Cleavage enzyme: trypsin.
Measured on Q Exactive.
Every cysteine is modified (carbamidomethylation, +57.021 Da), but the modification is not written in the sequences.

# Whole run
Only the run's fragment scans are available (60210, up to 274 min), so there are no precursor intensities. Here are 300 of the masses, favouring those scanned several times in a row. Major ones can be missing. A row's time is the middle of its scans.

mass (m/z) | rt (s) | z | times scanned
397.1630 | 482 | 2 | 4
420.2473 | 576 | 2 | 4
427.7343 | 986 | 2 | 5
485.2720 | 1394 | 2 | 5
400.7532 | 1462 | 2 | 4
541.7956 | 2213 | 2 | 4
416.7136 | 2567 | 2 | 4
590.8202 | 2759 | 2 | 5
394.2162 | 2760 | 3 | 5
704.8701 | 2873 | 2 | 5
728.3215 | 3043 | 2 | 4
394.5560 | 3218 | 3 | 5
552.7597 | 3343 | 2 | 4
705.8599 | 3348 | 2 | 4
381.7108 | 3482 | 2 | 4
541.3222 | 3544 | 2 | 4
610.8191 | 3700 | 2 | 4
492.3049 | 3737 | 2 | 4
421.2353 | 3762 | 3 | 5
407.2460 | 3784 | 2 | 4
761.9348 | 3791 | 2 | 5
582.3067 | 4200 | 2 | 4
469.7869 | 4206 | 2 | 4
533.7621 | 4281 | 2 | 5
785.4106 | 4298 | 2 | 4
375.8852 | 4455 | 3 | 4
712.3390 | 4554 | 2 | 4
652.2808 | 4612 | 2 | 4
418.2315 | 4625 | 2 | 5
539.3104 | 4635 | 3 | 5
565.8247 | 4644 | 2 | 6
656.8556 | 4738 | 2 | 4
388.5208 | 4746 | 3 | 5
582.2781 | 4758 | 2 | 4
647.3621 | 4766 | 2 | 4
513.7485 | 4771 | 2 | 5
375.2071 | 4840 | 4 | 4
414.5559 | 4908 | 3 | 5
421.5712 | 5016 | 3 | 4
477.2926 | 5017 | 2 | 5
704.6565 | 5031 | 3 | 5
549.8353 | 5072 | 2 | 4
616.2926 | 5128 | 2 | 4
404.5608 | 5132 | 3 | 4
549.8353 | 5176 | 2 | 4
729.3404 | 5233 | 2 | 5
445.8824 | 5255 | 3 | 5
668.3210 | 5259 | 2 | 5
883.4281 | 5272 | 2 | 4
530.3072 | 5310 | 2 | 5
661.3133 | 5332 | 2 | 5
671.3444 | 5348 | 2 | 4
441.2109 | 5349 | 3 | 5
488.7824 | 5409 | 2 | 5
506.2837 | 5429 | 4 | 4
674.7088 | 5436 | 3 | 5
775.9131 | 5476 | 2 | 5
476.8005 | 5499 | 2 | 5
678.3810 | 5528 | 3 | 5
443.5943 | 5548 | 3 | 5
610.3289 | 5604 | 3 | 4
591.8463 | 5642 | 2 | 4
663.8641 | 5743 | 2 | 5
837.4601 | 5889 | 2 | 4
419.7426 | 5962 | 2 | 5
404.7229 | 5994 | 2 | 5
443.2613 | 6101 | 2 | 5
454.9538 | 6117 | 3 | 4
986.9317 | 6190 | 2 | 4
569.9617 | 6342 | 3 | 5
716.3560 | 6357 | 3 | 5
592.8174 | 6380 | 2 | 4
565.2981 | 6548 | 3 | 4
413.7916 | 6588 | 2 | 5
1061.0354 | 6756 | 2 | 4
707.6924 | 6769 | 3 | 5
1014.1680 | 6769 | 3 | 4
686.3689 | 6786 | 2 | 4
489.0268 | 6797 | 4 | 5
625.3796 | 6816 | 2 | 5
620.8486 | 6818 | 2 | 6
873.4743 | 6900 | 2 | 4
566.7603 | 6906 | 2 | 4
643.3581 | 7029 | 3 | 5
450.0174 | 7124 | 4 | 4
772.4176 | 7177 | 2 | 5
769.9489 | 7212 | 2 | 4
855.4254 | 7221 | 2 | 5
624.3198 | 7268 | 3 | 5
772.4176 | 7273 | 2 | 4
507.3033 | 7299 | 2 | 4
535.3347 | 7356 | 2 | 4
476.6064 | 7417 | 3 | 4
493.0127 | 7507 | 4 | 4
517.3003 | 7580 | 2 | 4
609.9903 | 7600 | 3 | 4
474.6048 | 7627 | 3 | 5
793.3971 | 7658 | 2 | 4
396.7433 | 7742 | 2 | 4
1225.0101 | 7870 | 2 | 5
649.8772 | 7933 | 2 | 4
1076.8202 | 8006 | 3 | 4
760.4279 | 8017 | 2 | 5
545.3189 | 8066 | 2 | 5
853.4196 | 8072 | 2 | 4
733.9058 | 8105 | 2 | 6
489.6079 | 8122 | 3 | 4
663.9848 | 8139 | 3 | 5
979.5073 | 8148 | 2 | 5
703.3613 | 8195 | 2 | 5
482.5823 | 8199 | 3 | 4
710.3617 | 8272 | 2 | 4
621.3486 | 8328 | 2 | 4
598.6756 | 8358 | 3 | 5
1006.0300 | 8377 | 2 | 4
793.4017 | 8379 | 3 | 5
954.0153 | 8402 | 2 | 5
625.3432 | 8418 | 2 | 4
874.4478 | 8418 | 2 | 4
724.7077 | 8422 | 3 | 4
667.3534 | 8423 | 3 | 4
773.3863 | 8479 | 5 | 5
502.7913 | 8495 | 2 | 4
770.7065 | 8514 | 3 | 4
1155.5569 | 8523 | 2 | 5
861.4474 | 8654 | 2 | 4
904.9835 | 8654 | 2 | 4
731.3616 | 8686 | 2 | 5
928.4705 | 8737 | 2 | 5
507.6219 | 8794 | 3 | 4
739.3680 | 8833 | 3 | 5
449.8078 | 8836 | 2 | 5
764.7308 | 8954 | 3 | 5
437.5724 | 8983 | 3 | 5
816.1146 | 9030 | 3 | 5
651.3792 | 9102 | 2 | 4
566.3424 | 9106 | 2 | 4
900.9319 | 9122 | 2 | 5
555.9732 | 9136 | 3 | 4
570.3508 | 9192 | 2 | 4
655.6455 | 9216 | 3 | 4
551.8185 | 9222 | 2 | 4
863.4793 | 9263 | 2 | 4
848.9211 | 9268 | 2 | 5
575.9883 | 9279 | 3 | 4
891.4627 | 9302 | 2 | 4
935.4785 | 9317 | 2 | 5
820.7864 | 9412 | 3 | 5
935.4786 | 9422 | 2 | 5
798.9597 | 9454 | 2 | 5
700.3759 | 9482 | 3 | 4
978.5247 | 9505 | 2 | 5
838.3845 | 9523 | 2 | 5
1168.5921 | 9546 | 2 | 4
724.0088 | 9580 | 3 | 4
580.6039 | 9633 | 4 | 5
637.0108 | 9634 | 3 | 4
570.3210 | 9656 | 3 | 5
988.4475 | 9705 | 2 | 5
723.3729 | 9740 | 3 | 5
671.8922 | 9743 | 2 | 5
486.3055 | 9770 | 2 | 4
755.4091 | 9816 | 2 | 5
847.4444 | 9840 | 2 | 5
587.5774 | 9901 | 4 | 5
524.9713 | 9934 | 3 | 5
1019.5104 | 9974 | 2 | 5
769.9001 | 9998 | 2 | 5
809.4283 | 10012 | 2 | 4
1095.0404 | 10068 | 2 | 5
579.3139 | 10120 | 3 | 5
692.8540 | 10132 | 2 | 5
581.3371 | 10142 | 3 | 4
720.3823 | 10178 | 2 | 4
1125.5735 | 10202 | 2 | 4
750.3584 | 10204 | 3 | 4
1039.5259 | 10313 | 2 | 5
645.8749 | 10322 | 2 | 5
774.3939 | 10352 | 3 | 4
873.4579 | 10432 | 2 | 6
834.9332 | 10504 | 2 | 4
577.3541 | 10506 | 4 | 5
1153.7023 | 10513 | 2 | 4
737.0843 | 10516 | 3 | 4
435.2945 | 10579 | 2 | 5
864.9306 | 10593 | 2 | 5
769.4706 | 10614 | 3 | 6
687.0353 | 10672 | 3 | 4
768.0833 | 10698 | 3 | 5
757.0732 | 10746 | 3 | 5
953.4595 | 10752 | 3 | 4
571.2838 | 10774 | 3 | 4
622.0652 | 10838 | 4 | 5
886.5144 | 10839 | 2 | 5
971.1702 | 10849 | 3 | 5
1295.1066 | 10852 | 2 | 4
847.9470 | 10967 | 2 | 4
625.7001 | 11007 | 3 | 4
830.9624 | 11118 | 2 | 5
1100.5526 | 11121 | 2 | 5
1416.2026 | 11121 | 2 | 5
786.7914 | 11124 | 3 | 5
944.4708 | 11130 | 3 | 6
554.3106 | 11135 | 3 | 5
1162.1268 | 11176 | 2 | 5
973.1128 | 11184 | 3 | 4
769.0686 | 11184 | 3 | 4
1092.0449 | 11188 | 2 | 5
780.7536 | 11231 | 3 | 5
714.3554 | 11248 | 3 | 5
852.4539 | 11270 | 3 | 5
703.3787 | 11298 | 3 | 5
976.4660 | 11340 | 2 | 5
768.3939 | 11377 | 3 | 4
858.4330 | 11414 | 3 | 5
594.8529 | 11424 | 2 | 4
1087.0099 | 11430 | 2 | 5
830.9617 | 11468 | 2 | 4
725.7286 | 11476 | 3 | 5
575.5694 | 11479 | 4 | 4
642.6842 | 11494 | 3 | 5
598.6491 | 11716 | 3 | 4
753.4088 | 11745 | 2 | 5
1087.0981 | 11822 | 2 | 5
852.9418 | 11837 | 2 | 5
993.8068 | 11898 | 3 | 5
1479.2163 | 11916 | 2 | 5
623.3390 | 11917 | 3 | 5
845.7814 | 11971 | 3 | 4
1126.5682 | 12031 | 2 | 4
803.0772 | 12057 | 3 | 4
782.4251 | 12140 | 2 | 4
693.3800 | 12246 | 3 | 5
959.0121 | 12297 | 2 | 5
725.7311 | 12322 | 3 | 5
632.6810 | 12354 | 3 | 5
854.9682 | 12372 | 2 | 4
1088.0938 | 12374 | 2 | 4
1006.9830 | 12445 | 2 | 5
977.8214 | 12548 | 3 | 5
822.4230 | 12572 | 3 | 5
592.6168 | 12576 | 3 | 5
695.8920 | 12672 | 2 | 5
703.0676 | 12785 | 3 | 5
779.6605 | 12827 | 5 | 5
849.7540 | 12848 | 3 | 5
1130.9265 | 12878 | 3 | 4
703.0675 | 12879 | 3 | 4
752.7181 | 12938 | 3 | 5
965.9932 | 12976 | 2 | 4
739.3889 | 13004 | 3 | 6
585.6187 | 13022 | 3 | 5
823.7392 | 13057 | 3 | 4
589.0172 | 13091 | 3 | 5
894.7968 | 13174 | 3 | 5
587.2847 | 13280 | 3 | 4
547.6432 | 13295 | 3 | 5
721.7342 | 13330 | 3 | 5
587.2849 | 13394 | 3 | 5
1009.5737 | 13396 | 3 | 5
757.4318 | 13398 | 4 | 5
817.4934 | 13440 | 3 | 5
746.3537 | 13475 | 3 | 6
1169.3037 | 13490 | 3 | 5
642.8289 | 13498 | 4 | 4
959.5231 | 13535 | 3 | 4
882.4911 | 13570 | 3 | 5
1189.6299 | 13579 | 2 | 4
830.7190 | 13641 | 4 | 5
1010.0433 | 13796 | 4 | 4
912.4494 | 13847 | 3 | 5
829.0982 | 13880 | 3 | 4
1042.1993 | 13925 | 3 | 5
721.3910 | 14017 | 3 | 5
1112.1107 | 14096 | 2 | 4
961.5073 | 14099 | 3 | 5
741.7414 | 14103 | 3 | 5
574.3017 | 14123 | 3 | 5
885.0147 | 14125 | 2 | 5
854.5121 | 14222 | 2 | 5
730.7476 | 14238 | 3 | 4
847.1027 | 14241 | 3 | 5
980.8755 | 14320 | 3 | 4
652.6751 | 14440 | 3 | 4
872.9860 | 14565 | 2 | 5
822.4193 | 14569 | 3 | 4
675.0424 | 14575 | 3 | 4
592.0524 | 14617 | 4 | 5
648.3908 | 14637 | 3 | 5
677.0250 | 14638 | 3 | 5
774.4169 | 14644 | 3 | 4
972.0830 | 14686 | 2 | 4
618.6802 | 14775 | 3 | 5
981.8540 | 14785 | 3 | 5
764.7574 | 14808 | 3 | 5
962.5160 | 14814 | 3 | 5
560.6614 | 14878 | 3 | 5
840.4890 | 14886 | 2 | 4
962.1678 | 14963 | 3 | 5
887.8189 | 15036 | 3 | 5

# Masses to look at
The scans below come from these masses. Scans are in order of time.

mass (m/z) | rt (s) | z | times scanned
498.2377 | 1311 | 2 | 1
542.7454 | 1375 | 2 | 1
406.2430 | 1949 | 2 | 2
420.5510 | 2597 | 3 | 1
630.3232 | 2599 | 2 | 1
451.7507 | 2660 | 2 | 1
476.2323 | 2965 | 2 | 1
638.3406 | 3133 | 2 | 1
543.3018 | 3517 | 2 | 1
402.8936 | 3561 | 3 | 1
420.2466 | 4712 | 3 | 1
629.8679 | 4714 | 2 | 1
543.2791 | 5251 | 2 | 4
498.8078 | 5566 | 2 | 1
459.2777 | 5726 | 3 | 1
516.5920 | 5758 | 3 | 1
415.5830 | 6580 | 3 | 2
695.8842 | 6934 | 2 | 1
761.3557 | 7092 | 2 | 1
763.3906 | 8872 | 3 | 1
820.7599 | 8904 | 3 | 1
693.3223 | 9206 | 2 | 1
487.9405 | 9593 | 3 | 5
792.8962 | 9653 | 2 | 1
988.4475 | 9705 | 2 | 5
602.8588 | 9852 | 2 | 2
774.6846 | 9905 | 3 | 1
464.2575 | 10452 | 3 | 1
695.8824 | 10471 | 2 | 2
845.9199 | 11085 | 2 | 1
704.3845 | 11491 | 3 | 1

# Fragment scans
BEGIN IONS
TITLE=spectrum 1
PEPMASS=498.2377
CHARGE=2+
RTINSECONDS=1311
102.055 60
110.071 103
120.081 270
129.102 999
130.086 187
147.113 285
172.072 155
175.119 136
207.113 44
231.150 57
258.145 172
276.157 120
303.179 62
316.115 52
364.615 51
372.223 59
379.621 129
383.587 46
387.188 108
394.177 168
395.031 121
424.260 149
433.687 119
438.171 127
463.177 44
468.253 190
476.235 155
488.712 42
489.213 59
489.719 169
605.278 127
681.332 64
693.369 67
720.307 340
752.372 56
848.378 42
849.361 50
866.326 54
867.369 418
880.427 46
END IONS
Peak identities: 147.113: y1 +K, 276.157: y2 +E, 476.235: y4 +AE, 605.278: y5 +E, 867.369: y7 +FD, 849.361: b7, 129.102: y1-H2O, 130.086: y1-NH3, 258.145: y2-H2O, 387.188: y3-H2O, 489.719: precursor-NH3^2, 316.115: int. DEA, 102.055: immonium E, 120.081: immonium F
What it could be:
1) KFDEAEEK - confident

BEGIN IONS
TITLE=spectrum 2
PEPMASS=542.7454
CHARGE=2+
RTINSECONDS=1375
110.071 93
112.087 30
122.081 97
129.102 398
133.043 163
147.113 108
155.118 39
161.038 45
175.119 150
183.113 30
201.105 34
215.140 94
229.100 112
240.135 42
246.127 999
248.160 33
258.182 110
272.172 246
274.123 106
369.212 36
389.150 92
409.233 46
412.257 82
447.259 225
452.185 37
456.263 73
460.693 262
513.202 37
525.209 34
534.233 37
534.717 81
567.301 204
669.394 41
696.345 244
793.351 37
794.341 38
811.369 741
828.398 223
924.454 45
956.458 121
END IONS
Peak identities: 175.119: y1 +R, 272.172: y2 +P, 409.233: y3 +H, 567.301: y5 +GT, 696.345: y6 +E, 811.369: y7 +D, 924.454: y8 +I, 274.123: b2 +CI, 389.150: b3 +D, 794.341: y7-NH3, 133.043: a1, 246.127: a2, 534.233: precursor-NH3^2, 110.071: immonium H, 112.087: immonium R-NH3
What it could be:
1) CIDEGTHPR - confident

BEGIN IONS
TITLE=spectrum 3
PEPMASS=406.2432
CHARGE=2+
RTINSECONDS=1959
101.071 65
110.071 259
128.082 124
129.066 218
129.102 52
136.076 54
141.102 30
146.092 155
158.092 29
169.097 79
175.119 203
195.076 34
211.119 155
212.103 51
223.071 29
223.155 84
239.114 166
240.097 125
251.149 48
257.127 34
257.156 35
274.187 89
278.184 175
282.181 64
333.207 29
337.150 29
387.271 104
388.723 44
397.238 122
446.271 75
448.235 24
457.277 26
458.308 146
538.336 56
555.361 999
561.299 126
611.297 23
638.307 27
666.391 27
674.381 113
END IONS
Peak identities: 175.119: y1 +R, 274.187: y2 +V, 387.271: y3 +I, 458.308: y4 +A, 555.361: y5 +P, 278.184: y5^2, 257.127: b2 +QQ, 158.092: y1-NH3, 538.336: y5-NH3, 666.391: y6-NH3, 239.114: b2-H2O, 240.097: b2-NH3, 337.150: b3-NH3, 101.071: a1, 397.238: precursor-H2O^2, 141.102: int. PA-CO, 169.097: int. PA, 282.181: int. PAI
What it could be:
1) QQPAIVR - confident

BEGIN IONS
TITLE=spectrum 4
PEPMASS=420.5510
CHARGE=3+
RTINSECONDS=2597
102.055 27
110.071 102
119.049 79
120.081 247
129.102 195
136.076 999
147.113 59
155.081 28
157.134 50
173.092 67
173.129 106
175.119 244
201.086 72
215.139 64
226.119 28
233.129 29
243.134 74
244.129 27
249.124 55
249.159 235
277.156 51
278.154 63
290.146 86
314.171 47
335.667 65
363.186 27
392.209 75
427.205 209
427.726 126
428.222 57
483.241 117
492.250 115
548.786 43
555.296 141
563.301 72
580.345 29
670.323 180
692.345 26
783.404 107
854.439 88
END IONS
Peak identities: 175.119: y1 +R, 290.146: y2 +D, 427.205: y3 +H, 555.296: y4 +K, 278.154: y4^2, 670.323: y5 +D, 335.667: y5^2, 783.404: y6 +L, 392.209: y6^2, 854.439: y7 +A, 427.726: y7^2, 492.250: y8^2 +E, 548.786: y9^2 +L, 277.156: b2 +YL, 483.241: y8-H2O^2, 249.159: a2, 173.092: int. EA-CO, 201.086: int. EA, 215.139: int. LE-CO, 243.134: int. LE, 244.129: int. DK, 314.171: int. LEA, 102.055: immonium E, 110.071: immonium H, 136.076: immonium Y
What it could be:
1) YLEALDKHDR - confident

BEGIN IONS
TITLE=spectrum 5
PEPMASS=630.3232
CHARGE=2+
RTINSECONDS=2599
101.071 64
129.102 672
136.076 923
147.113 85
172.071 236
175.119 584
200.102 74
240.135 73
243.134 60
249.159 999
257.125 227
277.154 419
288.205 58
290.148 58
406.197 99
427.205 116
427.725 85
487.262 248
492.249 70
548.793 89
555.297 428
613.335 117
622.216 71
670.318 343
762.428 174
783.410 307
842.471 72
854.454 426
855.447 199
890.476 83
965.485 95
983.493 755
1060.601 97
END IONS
The same neutral mass as scan 4, in a different charge state and at about the same time. Shared peaks include scan 4's y3, y4, y5, y6, y7, y7^2, y8^2 and y9^2.
Peak identities: 175.119: y1 +R, 290.148: y2 +D, 427.205: y3 +H, 555.297: y4 +K, 670.318: y5 +D, 783.410: y6 +L, 854.454: y7 +A, 427.725: y7^2, 983.493: y8 +E, 492.249: y8^2, 548.793: y9^2 +L, 277.154: b2 +YL, 406.197: b3 +E, 965.485: y8-H2O, 249.159: a2, 243.134: int. LE, 136.076: immonium Y
What it could be:
1) YLEALDKHDR - confident

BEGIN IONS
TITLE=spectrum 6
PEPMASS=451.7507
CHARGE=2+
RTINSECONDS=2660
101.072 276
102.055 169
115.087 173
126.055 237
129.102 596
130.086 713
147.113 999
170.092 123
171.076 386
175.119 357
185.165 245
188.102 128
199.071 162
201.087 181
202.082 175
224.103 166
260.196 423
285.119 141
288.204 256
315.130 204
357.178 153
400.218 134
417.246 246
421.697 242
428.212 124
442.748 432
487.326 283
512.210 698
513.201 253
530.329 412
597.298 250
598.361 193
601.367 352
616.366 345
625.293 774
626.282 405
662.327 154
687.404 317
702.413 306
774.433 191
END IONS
Peak identities: 147.113: y1 +K, 260.196: y2 +I, 487.326: y4 +NL, 616.366: y5 +E, 687.404: y6 +A, 774.433: y7 +S, 129.102: y1-H2O, 130.086: y1-NH3, 598.361: y5-H2O, 199.071: b2-NH3, 512.210: b5-H2O, 625.293: b6-H2O, 626.282: b6-NH3, 101.072: a1, 188.102: a2, 442.748: precursor-H2O^2, 201.087: int. AE, 315.130: int. AEN, 357.178: int. ENL, 428.212: int. AENL, 102.055: immonium E
What it could be:
1) QSAENLIK - confident

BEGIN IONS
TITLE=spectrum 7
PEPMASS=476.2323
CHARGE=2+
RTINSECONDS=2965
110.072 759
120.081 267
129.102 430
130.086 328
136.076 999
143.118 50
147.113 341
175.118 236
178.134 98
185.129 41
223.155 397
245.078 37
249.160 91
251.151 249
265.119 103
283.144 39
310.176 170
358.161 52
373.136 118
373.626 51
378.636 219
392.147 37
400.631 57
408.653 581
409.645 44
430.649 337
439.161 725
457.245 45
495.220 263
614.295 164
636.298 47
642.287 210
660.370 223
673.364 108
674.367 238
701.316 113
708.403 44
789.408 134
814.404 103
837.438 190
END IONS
Peak identities: 147.113: y1 +K, 310.176: y2 +Y, 457.245: y3 +F, 701.316: y5 +ED, 814.404: y6 +I, 251.151: b2 +HI, 495.220: b4 +ED, 642.287: b5 +F, 129.102: y1-H2O, 130.086: y1-NH3, 223.155: a2, 614.295: a5, 245.078: int. ED, 358.161: int. IED, 392.147: int. EDF, 110.072: immonium H, 120.081: immonium F, 136.076: immonium Y
What it could be:
1) HIEDFYK - confident

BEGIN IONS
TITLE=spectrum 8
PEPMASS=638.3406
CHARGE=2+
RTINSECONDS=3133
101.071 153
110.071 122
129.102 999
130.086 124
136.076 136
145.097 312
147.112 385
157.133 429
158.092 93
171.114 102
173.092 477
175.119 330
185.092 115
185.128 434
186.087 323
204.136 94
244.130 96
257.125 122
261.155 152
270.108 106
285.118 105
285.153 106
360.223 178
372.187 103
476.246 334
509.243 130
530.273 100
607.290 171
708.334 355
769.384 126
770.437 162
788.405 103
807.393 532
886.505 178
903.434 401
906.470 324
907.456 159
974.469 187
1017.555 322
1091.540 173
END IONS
Peak identities: 147.112: y1 +K, 261.155: y2 +N, 476.246: y4 +SQ, 607.290: y5 +M, 708.334: y6 +T, 906.470: y8 +VV, 1091.540: y10 +GQ, 185.128: b2 +LA, 129.102: y1-H2O, 130.086: y1-NH3, 244.130: y2-NH3, 372.187: y3-NH3, 157.133: a2, 257.125: int. AGQ, 285.153: int. GQV, 101.071: immonium Q
What it could be:
1) LAGQVVTMSQNK - confident

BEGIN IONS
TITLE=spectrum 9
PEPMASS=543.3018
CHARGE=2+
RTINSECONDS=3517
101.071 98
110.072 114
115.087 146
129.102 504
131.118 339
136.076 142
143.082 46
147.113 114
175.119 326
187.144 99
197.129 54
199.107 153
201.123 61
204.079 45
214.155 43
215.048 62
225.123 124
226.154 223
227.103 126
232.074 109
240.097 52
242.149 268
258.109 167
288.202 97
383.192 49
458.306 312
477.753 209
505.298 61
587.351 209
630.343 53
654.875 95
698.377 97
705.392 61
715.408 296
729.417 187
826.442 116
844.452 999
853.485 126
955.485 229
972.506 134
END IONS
Peak identities: 175.119: y1 +R, 288.202: y2 +L, 458.306: y4 +GL, 587.351: y5 +E, 715.408: y6 +Q, 844.452: y7 +E, 972.506: y8 +Q, 242.149: b2 +IQ, 698.377: y6-NH3, 826.442: y7-H2O, 955.485: y8-NH3, 477.753: y8-H2O^2, 225.123: b2-NH3, 214.155: a2, 240.097: int. QE-H2O, 258.109: int. QE, 101.071: immonium Q
What it could be:
1) IQEQEGLLR - confident

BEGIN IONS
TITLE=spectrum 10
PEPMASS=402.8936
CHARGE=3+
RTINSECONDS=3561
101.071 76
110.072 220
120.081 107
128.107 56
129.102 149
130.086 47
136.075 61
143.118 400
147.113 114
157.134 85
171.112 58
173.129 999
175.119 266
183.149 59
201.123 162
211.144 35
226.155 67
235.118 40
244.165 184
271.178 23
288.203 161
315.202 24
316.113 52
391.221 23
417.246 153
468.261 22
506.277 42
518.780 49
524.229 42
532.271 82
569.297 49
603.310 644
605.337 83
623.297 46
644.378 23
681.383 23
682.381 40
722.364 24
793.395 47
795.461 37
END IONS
Peak identities: 147.113: y1 +K, 244.165: y2 +P, 315.202: y3 +A, 644.378: y6 +MVV, 391.221: y7^2 +H, 468.261: y9^2 +GP, 518.780: y10^2 +T, 171.112: b2 +GI, 793.395: b8, 129.102: y1-H2O, 130.086: y1-NH3, 226.155: y2-H2O, 143.118: a2, 110.072: immonium H
What it could be:
1) GITGPHMVVAPK - confident

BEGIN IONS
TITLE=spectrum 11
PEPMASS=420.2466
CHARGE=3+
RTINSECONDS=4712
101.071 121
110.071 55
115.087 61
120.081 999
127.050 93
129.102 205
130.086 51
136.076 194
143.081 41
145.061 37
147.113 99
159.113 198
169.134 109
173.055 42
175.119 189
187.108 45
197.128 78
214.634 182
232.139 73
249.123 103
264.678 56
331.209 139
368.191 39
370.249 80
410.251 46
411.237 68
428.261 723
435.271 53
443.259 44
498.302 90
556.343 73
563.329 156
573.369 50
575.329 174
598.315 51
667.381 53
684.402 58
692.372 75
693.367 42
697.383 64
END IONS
Peak identities: 175.119: y1 +R, 232.139: y2 +G, 331.209: y3 +V, 428.261: y4 +P, 214.634: y4^2, 575.329: y5 +F, 187.108: b2 +SV, 443.259: b5 +KAG, 556.343: b6 +L, 684.402: b7 +Q, 410.251: y4-H2O, 411.237: y4-NH3, 667.381: b7-NH3, 159.113: a2, 169.134: int. PV-CO, 197.128: int. PV, 101.071: immonium Q, 120.081: immonium F
What it could be:
1) SVKAGLQFPVGR - confident

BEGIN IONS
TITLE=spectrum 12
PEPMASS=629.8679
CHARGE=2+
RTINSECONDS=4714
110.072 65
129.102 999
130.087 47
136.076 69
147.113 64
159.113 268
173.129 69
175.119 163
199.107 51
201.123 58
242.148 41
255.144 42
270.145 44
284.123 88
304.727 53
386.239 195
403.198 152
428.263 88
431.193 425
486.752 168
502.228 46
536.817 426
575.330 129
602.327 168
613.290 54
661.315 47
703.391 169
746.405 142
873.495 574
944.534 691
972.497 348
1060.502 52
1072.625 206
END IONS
The same neutral mass as scan 11, in a different charge state and at about the same time. Shared peaks include that scan's y1, y4 and y5.
Peak identities: 175.119: y1 +R, 428.263: y4 +PVG, 575.330: y5 +F, 703.391: y6 +Q, 873.495: y8 +GL, 944.534: y9 +A, 1072.625: y10 +K, 536.817: y10^2, 386.239: b4, 159.113: a2, 242.148: int. LQ
What it could be:
1) SVKAGLQFPVGR - confident

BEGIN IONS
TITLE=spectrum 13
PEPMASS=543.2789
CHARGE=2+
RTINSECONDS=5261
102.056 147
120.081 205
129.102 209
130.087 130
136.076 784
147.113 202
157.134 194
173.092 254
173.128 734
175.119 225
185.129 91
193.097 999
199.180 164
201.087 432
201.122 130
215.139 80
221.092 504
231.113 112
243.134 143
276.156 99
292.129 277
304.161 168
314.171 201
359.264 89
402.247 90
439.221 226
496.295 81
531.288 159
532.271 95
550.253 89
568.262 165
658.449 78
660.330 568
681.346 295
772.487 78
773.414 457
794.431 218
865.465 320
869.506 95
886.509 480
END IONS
Peak identities: 147.113: y1 +K, 276.156: y2 +E, 439.221: y3 +Y, 568.262: y4 +E, 681.346: y5 +I, 794.431: y6 +L, 865.465: y7 +A, 221.092: b2 +GY, 292.129: b3 +A, 129.102: y1-H2O, 130.087: y1-NH3, 550.253: y4-H2O, 193.097: a2, 157.134: int. AL-CO, 185.129: int. AL, 215.139: int. IE-CO, 243.134: int. IE, 102.056: immonium E, 136.076: immonium Y
What it could be:
1) GYALIEYEK - confident

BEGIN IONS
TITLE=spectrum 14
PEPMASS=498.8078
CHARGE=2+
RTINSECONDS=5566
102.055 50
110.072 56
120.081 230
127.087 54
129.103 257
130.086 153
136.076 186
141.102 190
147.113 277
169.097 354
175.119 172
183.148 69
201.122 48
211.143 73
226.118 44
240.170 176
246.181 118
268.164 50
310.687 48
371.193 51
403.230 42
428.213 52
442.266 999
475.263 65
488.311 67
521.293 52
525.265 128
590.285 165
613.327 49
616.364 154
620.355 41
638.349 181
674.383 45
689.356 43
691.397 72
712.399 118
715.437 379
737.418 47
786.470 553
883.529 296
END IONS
Peak identities: no assignments
What it could be: no reliable match

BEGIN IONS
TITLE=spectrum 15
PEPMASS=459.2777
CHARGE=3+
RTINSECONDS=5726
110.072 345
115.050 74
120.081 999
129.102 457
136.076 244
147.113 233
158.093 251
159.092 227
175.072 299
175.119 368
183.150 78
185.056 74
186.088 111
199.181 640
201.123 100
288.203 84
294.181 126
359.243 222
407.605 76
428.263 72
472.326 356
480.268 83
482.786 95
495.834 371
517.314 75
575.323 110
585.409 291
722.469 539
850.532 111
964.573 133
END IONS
Peak identities: 175.119: y1 +R, 288.203: y2 +L, 359.243: y3 +A, 472.326: y4 +L, 585.409: y5 +L, 722.469: y6 +H, 850.532: y7 +Q, 964.573: y8 +N, 482.786: y8^2, 575.323: y10^2 +NA, 158.093: y1-NH3, 199.181: a2, 186.088: int. NA, 110.072: immonium H
What it could be:
1) LINANQHLLALR - confident

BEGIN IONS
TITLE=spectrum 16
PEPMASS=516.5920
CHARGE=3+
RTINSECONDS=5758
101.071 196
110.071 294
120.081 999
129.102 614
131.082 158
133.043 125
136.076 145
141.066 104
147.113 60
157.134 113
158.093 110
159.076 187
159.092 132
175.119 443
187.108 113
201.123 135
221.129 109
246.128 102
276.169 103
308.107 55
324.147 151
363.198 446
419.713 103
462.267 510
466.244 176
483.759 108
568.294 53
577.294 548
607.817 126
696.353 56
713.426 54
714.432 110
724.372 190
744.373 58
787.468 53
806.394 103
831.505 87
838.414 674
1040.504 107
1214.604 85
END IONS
Peak identities: no assignments
What it could be: unknown

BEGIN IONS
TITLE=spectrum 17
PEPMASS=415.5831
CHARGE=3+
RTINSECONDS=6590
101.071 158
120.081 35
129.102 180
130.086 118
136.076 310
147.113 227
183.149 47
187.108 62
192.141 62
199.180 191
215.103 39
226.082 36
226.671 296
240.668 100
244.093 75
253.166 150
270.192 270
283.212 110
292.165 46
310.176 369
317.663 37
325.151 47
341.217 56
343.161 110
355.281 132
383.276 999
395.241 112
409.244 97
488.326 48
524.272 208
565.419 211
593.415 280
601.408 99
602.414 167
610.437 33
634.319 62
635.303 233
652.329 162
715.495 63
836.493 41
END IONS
Peak identities: no assignments
What it could be: unknown

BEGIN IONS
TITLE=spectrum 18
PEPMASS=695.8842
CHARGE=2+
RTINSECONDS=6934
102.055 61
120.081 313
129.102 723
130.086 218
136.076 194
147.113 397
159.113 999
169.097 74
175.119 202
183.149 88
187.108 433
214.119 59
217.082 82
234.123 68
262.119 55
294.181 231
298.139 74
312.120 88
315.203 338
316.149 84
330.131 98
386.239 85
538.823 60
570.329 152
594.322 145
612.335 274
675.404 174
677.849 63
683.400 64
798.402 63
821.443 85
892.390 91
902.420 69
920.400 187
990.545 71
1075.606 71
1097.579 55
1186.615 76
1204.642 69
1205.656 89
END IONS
Peak identities: 147.113: y1 +K, 294.181: y2 +F, 570.329: y4 +YI, 683.400: y5 +I, 1075.606: y8 +TYK, 1204.642: y9 +E, 187.108: b2 +SV, 316.149: b3 +E, 821.443: b7, 1097.579: b9 +YI, 129.102: y1-H2O, 130.086: y1-NH3, 594.322: y9-NH3^2, 169.097: b2-H2O, 298.139: b3-H2O, 159.113: a2, 102.055: immonium E, 120.081: immonium F, 136.076: immonium Y, 1205.656: y9 isotope
What it could be:
1) SVETYKIYIFK - confident

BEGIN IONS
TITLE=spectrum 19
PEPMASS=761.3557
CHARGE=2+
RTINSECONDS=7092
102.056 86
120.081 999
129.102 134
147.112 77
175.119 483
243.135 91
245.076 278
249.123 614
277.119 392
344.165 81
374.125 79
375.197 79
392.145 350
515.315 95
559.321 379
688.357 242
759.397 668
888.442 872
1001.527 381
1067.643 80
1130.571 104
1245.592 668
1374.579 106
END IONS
Peak identities: 175.119: y1 +R, 375.197: y3 +AE, 559.321: y5 +AL, 688.357: y6 +E, 759.397: y7 +A, 888.442: y8 +E, 1001.527: y9 +L, 1130.571: y10 +E, 1245.592: y11 +D, 277.119: b2 +FE, 392.145: b3 +D, 249.123: a2, 243.135: int. EL, 245.076: int. ED, 102.056: immonium E, 120.081: immonium F
What it could be:
1) FEDELEAEALAER - confident

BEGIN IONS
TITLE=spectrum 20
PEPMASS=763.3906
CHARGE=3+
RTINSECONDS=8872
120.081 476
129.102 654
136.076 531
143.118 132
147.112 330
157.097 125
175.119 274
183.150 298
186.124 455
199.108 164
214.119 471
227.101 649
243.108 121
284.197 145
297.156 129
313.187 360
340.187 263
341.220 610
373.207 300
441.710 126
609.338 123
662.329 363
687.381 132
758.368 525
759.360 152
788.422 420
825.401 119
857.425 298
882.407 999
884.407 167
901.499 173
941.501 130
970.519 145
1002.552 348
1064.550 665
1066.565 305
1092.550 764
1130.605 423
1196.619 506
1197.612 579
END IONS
Peak identities: 147.112: y1 +K, 341.220: y3 +PP, 758.368: y7, 857.425: y8 +V, 970.519: y9 +L, 1196.619: y11 +PE, 662.329: b6, 825.401: b7 +Y, 882.407: b8 +G, 441.710: b8^2, 1092.550: b10 +PL, 129.102: y1-H2O, 1064.550: a10, 199.108: int. PE-CO, 227.101: int. PE, 340.187: int. LPE, 120.081: immonium F, 136.076: immonium Y, 1197.612: y11 isotope
What it could be:
1) RGDSVFYGPLPELVSSENPPK - probable

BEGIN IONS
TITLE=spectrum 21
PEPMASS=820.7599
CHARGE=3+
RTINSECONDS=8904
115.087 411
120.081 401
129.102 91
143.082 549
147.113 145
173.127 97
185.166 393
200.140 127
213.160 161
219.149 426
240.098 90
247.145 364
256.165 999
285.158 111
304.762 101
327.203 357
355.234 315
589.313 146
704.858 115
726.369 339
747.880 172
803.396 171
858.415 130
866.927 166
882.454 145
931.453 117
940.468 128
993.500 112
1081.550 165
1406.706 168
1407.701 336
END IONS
Peak identities: 147.113: y1 +K, 589.313: y5, 726.369: y6 +H, 882.454: y8 +GV, 1081.550: y10 +AQ, 1406.706: y13 +PDI, 143.082: b1 +(+43.01)-V, 256.165: b2 +L, 355.234: b3 +V, 129.102: y1-H2O, 993.500: y9-NH3, 866.927: y16-NH3^2, 931.453: y17-NH3^2, 115.087: a1, 185.166: int. LV-CO, 213.160: int. LV, 285.158: int. QGV, 327.203: int. LVN, 120.081: immonium F
What it could be:
1) (+43.01)-VLVNIEQQSPDIAQGVHGHFTK - unlikely

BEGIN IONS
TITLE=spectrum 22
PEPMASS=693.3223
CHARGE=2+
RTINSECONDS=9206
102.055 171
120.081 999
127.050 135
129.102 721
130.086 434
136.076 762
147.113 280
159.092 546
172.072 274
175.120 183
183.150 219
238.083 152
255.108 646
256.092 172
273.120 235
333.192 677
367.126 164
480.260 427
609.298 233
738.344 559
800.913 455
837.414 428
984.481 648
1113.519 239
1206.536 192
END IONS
Peak identities: 147.113: y1 +K, 333.192: y2 +W, 480.260: y3 +F, 609.298: y4 +E, 738.344: y5 +E, 837.414: y6 +V, 984.481: y7 +F, 1113.519: y8 +E, 172.072: b2 +NG, 273.120: b3 +T, 129.102: y1-H2O, 130.086: y1-NH3, 255.108: b3-H2O, 256.092: b3-NH3, 102.055: immonium E, 120.081: immonium F, 159.092: immonium W
What it could be:
1) NGTEFVEEFWK - confident

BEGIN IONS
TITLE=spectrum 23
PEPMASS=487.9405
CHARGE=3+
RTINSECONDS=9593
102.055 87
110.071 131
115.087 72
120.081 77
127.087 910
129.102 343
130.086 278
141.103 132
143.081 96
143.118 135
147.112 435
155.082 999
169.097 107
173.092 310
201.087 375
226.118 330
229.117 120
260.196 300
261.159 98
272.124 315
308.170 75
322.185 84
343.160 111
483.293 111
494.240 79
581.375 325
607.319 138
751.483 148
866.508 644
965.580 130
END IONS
Peak identities: 147.112: y1 +K, 260.196: y2 +L, 581.375: y5 +HAI, 751.483: y7 +AV, 866.508: y8 +D, 965.580: y9 +V, 483.293: y9^2, 155.082: b2 +GP, 226.118: b3 +A, 129.102: y1-H2O, 130.086: y1-NH3, 127.087: a2, 115.087: int. AA-CO, 141.103: int. PA-CO, 143.081: int. AA, 169.097: int. PA, 173.092: int. AE-CO, 201.087: int. AE, 272.124: int. AEA, 308.170: int. AVH, 322.185: int. HAI, 343.160: int. AEAA, 102.055: immonium E, 110.071: immonium H
What it could be:
1) GPAEAAVDAVHAILK - confident

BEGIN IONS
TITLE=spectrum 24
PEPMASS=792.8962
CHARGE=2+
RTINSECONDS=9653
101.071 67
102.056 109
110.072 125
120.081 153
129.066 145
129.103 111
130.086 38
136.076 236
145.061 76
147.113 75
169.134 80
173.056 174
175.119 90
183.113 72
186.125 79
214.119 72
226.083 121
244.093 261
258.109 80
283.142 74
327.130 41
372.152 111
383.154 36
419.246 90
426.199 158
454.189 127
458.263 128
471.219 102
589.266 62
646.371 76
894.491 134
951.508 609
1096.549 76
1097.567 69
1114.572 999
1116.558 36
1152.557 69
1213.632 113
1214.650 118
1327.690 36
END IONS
Peak identities: 175.119: y1 +R, 419.246: y3 +LM, 646.371: y5 +NI, 894.491: y7 +TF, 951.508: y8 +G, 1114.572: y9 +Y, 1213.632: y10 +V, 1327.690: y11 +N, 129.066: b2 +GA, 258.109: b3 +E, 372.152: b4 +N, 471.219: b5 +V, 454.189: b5-NH3, 101.071: a2, 186.125: int. NV-CO, 214.119: int. NV, 226.083: int. EN-H2O, 244.093: int. EN, 102.056: immonium E, 120.081: immonium F, 136.076: immonium Y
What it could be:
1) GAENVYGTFNILMR - confident

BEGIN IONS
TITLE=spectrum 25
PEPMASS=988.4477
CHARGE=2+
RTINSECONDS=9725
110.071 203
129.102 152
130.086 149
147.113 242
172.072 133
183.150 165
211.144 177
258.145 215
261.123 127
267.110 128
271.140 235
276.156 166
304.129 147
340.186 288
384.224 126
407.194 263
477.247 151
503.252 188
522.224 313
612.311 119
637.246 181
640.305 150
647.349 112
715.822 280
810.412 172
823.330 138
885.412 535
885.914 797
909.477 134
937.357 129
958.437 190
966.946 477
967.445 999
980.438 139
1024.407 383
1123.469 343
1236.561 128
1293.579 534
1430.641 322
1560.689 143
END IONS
Peak identities: 147.113: y1 +K, 276.156: y2 +E, 407.194: y3 +M, 522.224: y4 +D, 637.246: y5 +D, 823.330: y6 +W, 1024.407: y8 +SN, 1123.469: y9 +V, 1236.561: y10 +I, 1293.579: y11 +G, 1430.641: y12 +H, 715.822: y12^2, 885.412: y15^2 +PIE, 304.129: b2 +(+43.01)-YP, 129.102: y1-H2O, 130.086: y1-NH3, 258.145: y2-H2O, 183.150: int. PI-CO, 211.144: int. PI, 267.110: int. EH, 340.186: int. PIE, 477.247: int. PIEH, 647.349: int. PIEHGI, 110.071: immonium H, 885.914: y15^2 isotope
What it could be:
1) (+43.01)-YPIEHGIVSNWDDMEK - probable

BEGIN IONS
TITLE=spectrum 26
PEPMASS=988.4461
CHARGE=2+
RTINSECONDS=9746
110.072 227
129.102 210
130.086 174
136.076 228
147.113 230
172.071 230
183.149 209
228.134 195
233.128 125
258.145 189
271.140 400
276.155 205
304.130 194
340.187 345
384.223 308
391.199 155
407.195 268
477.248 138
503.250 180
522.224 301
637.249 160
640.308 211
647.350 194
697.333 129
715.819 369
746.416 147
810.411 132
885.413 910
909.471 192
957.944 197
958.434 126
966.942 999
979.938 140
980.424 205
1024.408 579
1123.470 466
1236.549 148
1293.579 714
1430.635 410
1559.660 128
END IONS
Same precursor as scan 25 and at about the same time. The peaks in common include that scan's y5, y8, y9, y10, y11, y12, y12^2 and y15^2.
Peak identities: 147.113: y1 +K, 276.155: y2 +E, 407.195: y3 +M, 522.224: y4 +D, 637.249: y5 +D, 1024.408: y8 +SNW, 1123.470: y9 +V, 1236.549: y10 +I, 1293.579: y11 +G, 1430.635: y12 +H, 715.819: y12^2, 1559.660: y13 +E, 885.413: y15^2 +PI, 304.130: b2 +(+43.01)-YP, 129.102: y1-H2O, 130.086: y1-NH3, 258.145: y2-H2O, 979.938: precursor-NH3^2, 340.187: int. PIE, 477.248: int. PIEH, 647.350: int. PIEHGI, 110.072: immonium H, 136.076: immonium Y
What it could be:
1) (+43.01)-YPIEHGIVSNWDDMEK - probable

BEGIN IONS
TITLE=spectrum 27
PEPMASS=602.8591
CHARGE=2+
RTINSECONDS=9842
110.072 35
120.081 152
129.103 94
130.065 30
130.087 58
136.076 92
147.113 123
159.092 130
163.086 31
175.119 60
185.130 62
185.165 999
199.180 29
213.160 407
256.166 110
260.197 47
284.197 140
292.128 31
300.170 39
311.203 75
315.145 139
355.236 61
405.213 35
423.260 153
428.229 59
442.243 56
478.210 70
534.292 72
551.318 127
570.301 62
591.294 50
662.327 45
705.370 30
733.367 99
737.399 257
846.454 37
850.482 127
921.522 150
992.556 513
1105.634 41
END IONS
Peak identities: 147.113: y1 +K, 260.197: y2 +I, 423.260: y3 +Y, 551.318: y4 +Q, 737.399: y5 +W, 850.482: y6 +L, 921.522: y7 +A, 992.556: y8 +A, 1105.634: y9 +I, 213.160: b2 +VI, 284.197: b3 +A, 355.236: b4 +A, 129.103: y1-H2O, 130.087: y1-NH3, 534.292: y4-NH3, 185.165: a2, 185.130: int. IA, 256.166: int. IAA, 292.128: int. QY, 300.170: int. LW, 315.145: int. WQ, 405.213: int. QYI, 428.229: int. LWQ, 442.243: int. AALW, 478.210: int. WQY, 591.294: int. LWQY, 136.076: immonium Y, 159.092: immonium W
What it could be:
1) VIAALWQYIK - confident

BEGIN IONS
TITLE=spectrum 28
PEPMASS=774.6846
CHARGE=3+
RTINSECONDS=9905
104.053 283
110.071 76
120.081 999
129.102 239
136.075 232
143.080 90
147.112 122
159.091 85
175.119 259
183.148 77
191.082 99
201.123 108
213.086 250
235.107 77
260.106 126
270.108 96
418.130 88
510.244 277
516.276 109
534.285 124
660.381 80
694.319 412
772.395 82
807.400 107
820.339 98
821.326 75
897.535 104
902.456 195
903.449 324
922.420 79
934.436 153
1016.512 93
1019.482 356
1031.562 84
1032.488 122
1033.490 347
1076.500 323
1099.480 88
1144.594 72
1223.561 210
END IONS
Peak identities: 147.112: y1 +K, 534.285: y5, 694.319: y6 +C, 807.400: y7 +I, 922.420: y8 +D, 1019.482: y9 +P, 510.244: y9^2, 1076.500: y10 +G, 1223.561: y11 +F, 235.107: b2 +FS, 1099.480: b10, 129.102: y1-H2O, 516.276: y5-H2O, 201.123: int. SL, 213.086: int. PD, 270.108: int. GPD, 104.053: immonium M, 120.081: immonium F, 136.075: immonium Y
What it could be:
1) FSGDTPYSLMFGPDICGTQTK - probable

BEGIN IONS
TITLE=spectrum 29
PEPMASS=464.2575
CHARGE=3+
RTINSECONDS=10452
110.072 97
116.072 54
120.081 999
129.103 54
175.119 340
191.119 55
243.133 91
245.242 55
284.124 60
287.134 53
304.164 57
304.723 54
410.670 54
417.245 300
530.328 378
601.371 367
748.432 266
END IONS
Peak identities: 175.119: y1 +R, 304.164: y2 +E, 417.245: y3 +I, 530.328: y4 +L, 601.371: y5 +A, 748.432: y6 +F, 243.133: b2 +LE, 287.134: y2-NH3, 120.081: immonium F
What it could be:
1) LEDSVVFALIER - confident

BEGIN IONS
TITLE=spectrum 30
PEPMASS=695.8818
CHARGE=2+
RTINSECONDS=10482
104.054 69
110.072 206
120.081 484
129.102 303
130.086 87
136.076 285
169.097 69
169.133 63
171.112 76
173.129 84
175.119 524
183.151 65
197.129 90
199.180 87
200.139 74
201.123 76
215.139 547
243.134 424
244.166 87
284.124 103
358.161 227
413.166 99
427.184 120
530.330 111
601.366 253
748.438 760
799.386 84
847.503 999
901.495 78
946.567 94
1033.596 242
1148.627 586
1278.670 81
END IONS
Same neutral mass as scan 29, in a different charge state. The peaks in common include scan 29's b2, y1, y4, y5 and y6.
Peak identities: 175.119: y1 +R, 530.330: y4 +LIE, 601.366: y5 +A, 748.438: y6 +F, 847.503: y7 +V, 946.567: y8 +V, 1033.596: y9 +S, 1148.627: y10 +D, 243.134: b2 +LE, 358.161: b3 +D, 427.184: b4-H2O, 215.139: a2, 120.081: immonium F
What it could be:
1) LEDSVVFALIER - confident

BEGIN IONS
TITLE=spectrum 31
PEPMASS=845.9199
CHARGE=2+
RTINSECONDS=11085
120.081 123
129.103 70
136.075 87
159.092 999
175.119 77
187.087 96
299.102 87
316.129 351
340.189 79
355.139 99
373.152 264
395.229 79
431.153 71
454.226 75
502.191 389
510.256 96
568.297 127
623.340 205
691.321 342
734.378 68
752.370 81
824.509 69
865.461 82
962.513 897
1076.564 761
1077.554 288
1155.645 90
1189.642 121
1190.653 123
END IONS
Peak identities: no assignments
What it could be: none found

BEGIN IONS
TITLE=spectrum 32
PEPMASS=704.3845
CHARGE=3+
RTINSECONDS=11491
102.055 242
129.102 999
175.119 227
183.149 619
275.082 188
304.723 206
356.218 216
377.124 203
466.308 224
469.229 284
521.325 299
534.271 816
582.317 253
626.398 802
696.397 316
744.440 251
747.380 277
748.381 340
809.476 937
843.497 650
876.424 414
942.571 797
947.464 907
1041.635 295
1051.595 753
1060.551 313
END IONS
Peak identities: 534.271: y4, 747.380: y6 +NV, 876.424: y7 +E, 947.464: y8 +A, 1060.551: y9 +I, 696.397: b6, 809.476: b7 +I, 1051.595: b9 +IE, 129.102: y1-H2O, 275.082: int. CN, 356.218: int. IEI, 469.229: int. PEIE, 582.317: int. PEIEI, 102.055: immonium E
What it could be:
1) KVPEIEIIEIAENVCNLK - probable

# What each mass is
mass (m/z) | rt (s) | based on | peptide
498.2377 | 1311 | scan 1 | KFDEAEEK
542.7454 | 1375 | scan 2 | CIDEGTHPR
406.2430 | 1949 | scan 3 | QQPAIVR
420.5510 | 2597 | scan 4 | YLEALDKHDR
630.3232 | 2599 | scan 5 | YLEALDKHDR
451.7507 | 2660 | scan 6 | QSAENLIK
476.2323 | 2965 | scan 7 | HIEDFYK
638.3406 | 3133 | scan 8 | LAGQVVTMSQNK
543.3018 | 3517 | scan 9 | IQEQEGLLR
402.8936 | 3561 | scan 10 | GITGPHMVVAPK
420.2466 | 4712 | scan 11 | SVKAGLQFPVGR
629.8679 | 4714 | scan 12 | SVKAGLQFPVGR
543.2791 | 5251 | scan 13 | GYALIEYEK
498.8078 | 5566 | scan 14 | not assigned
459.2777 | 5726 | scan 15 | LINANQHLLALR
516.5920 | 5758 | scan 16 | not assigned
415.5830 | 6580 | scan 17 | not assigned
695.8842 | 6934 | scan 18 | SVETYKIYIFK
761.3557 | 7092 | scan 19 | FEDELEAEALAER
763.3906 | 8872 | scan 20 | RGDSVFYGPLPELVSSENPPK
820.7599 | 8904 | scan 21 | (+43.01)-VLVNIEQQSPDIAQGVHGHFTK (only a guess)
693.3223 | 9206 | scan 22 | NGTEFVEEFWK
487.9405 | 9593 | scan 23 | GPAEAAVDAVHAILK
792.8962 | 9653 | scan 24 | GAENVYGTFNILMR
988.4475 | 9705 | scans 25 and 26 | (+43.01)-YPIEHGIVSNWDDMEK
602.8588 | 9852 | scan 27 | VIAALWQYIK
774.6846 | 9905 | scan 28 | FSGDTPYSLMFGPDICGTQTK
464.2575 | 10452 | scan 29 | LEDSVVFALIER
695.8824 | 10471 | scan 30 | LEDSVVFALIER
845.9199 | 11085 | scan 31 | not assigned
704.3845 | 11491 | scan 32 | KVPEIEIIEIAENVCNLK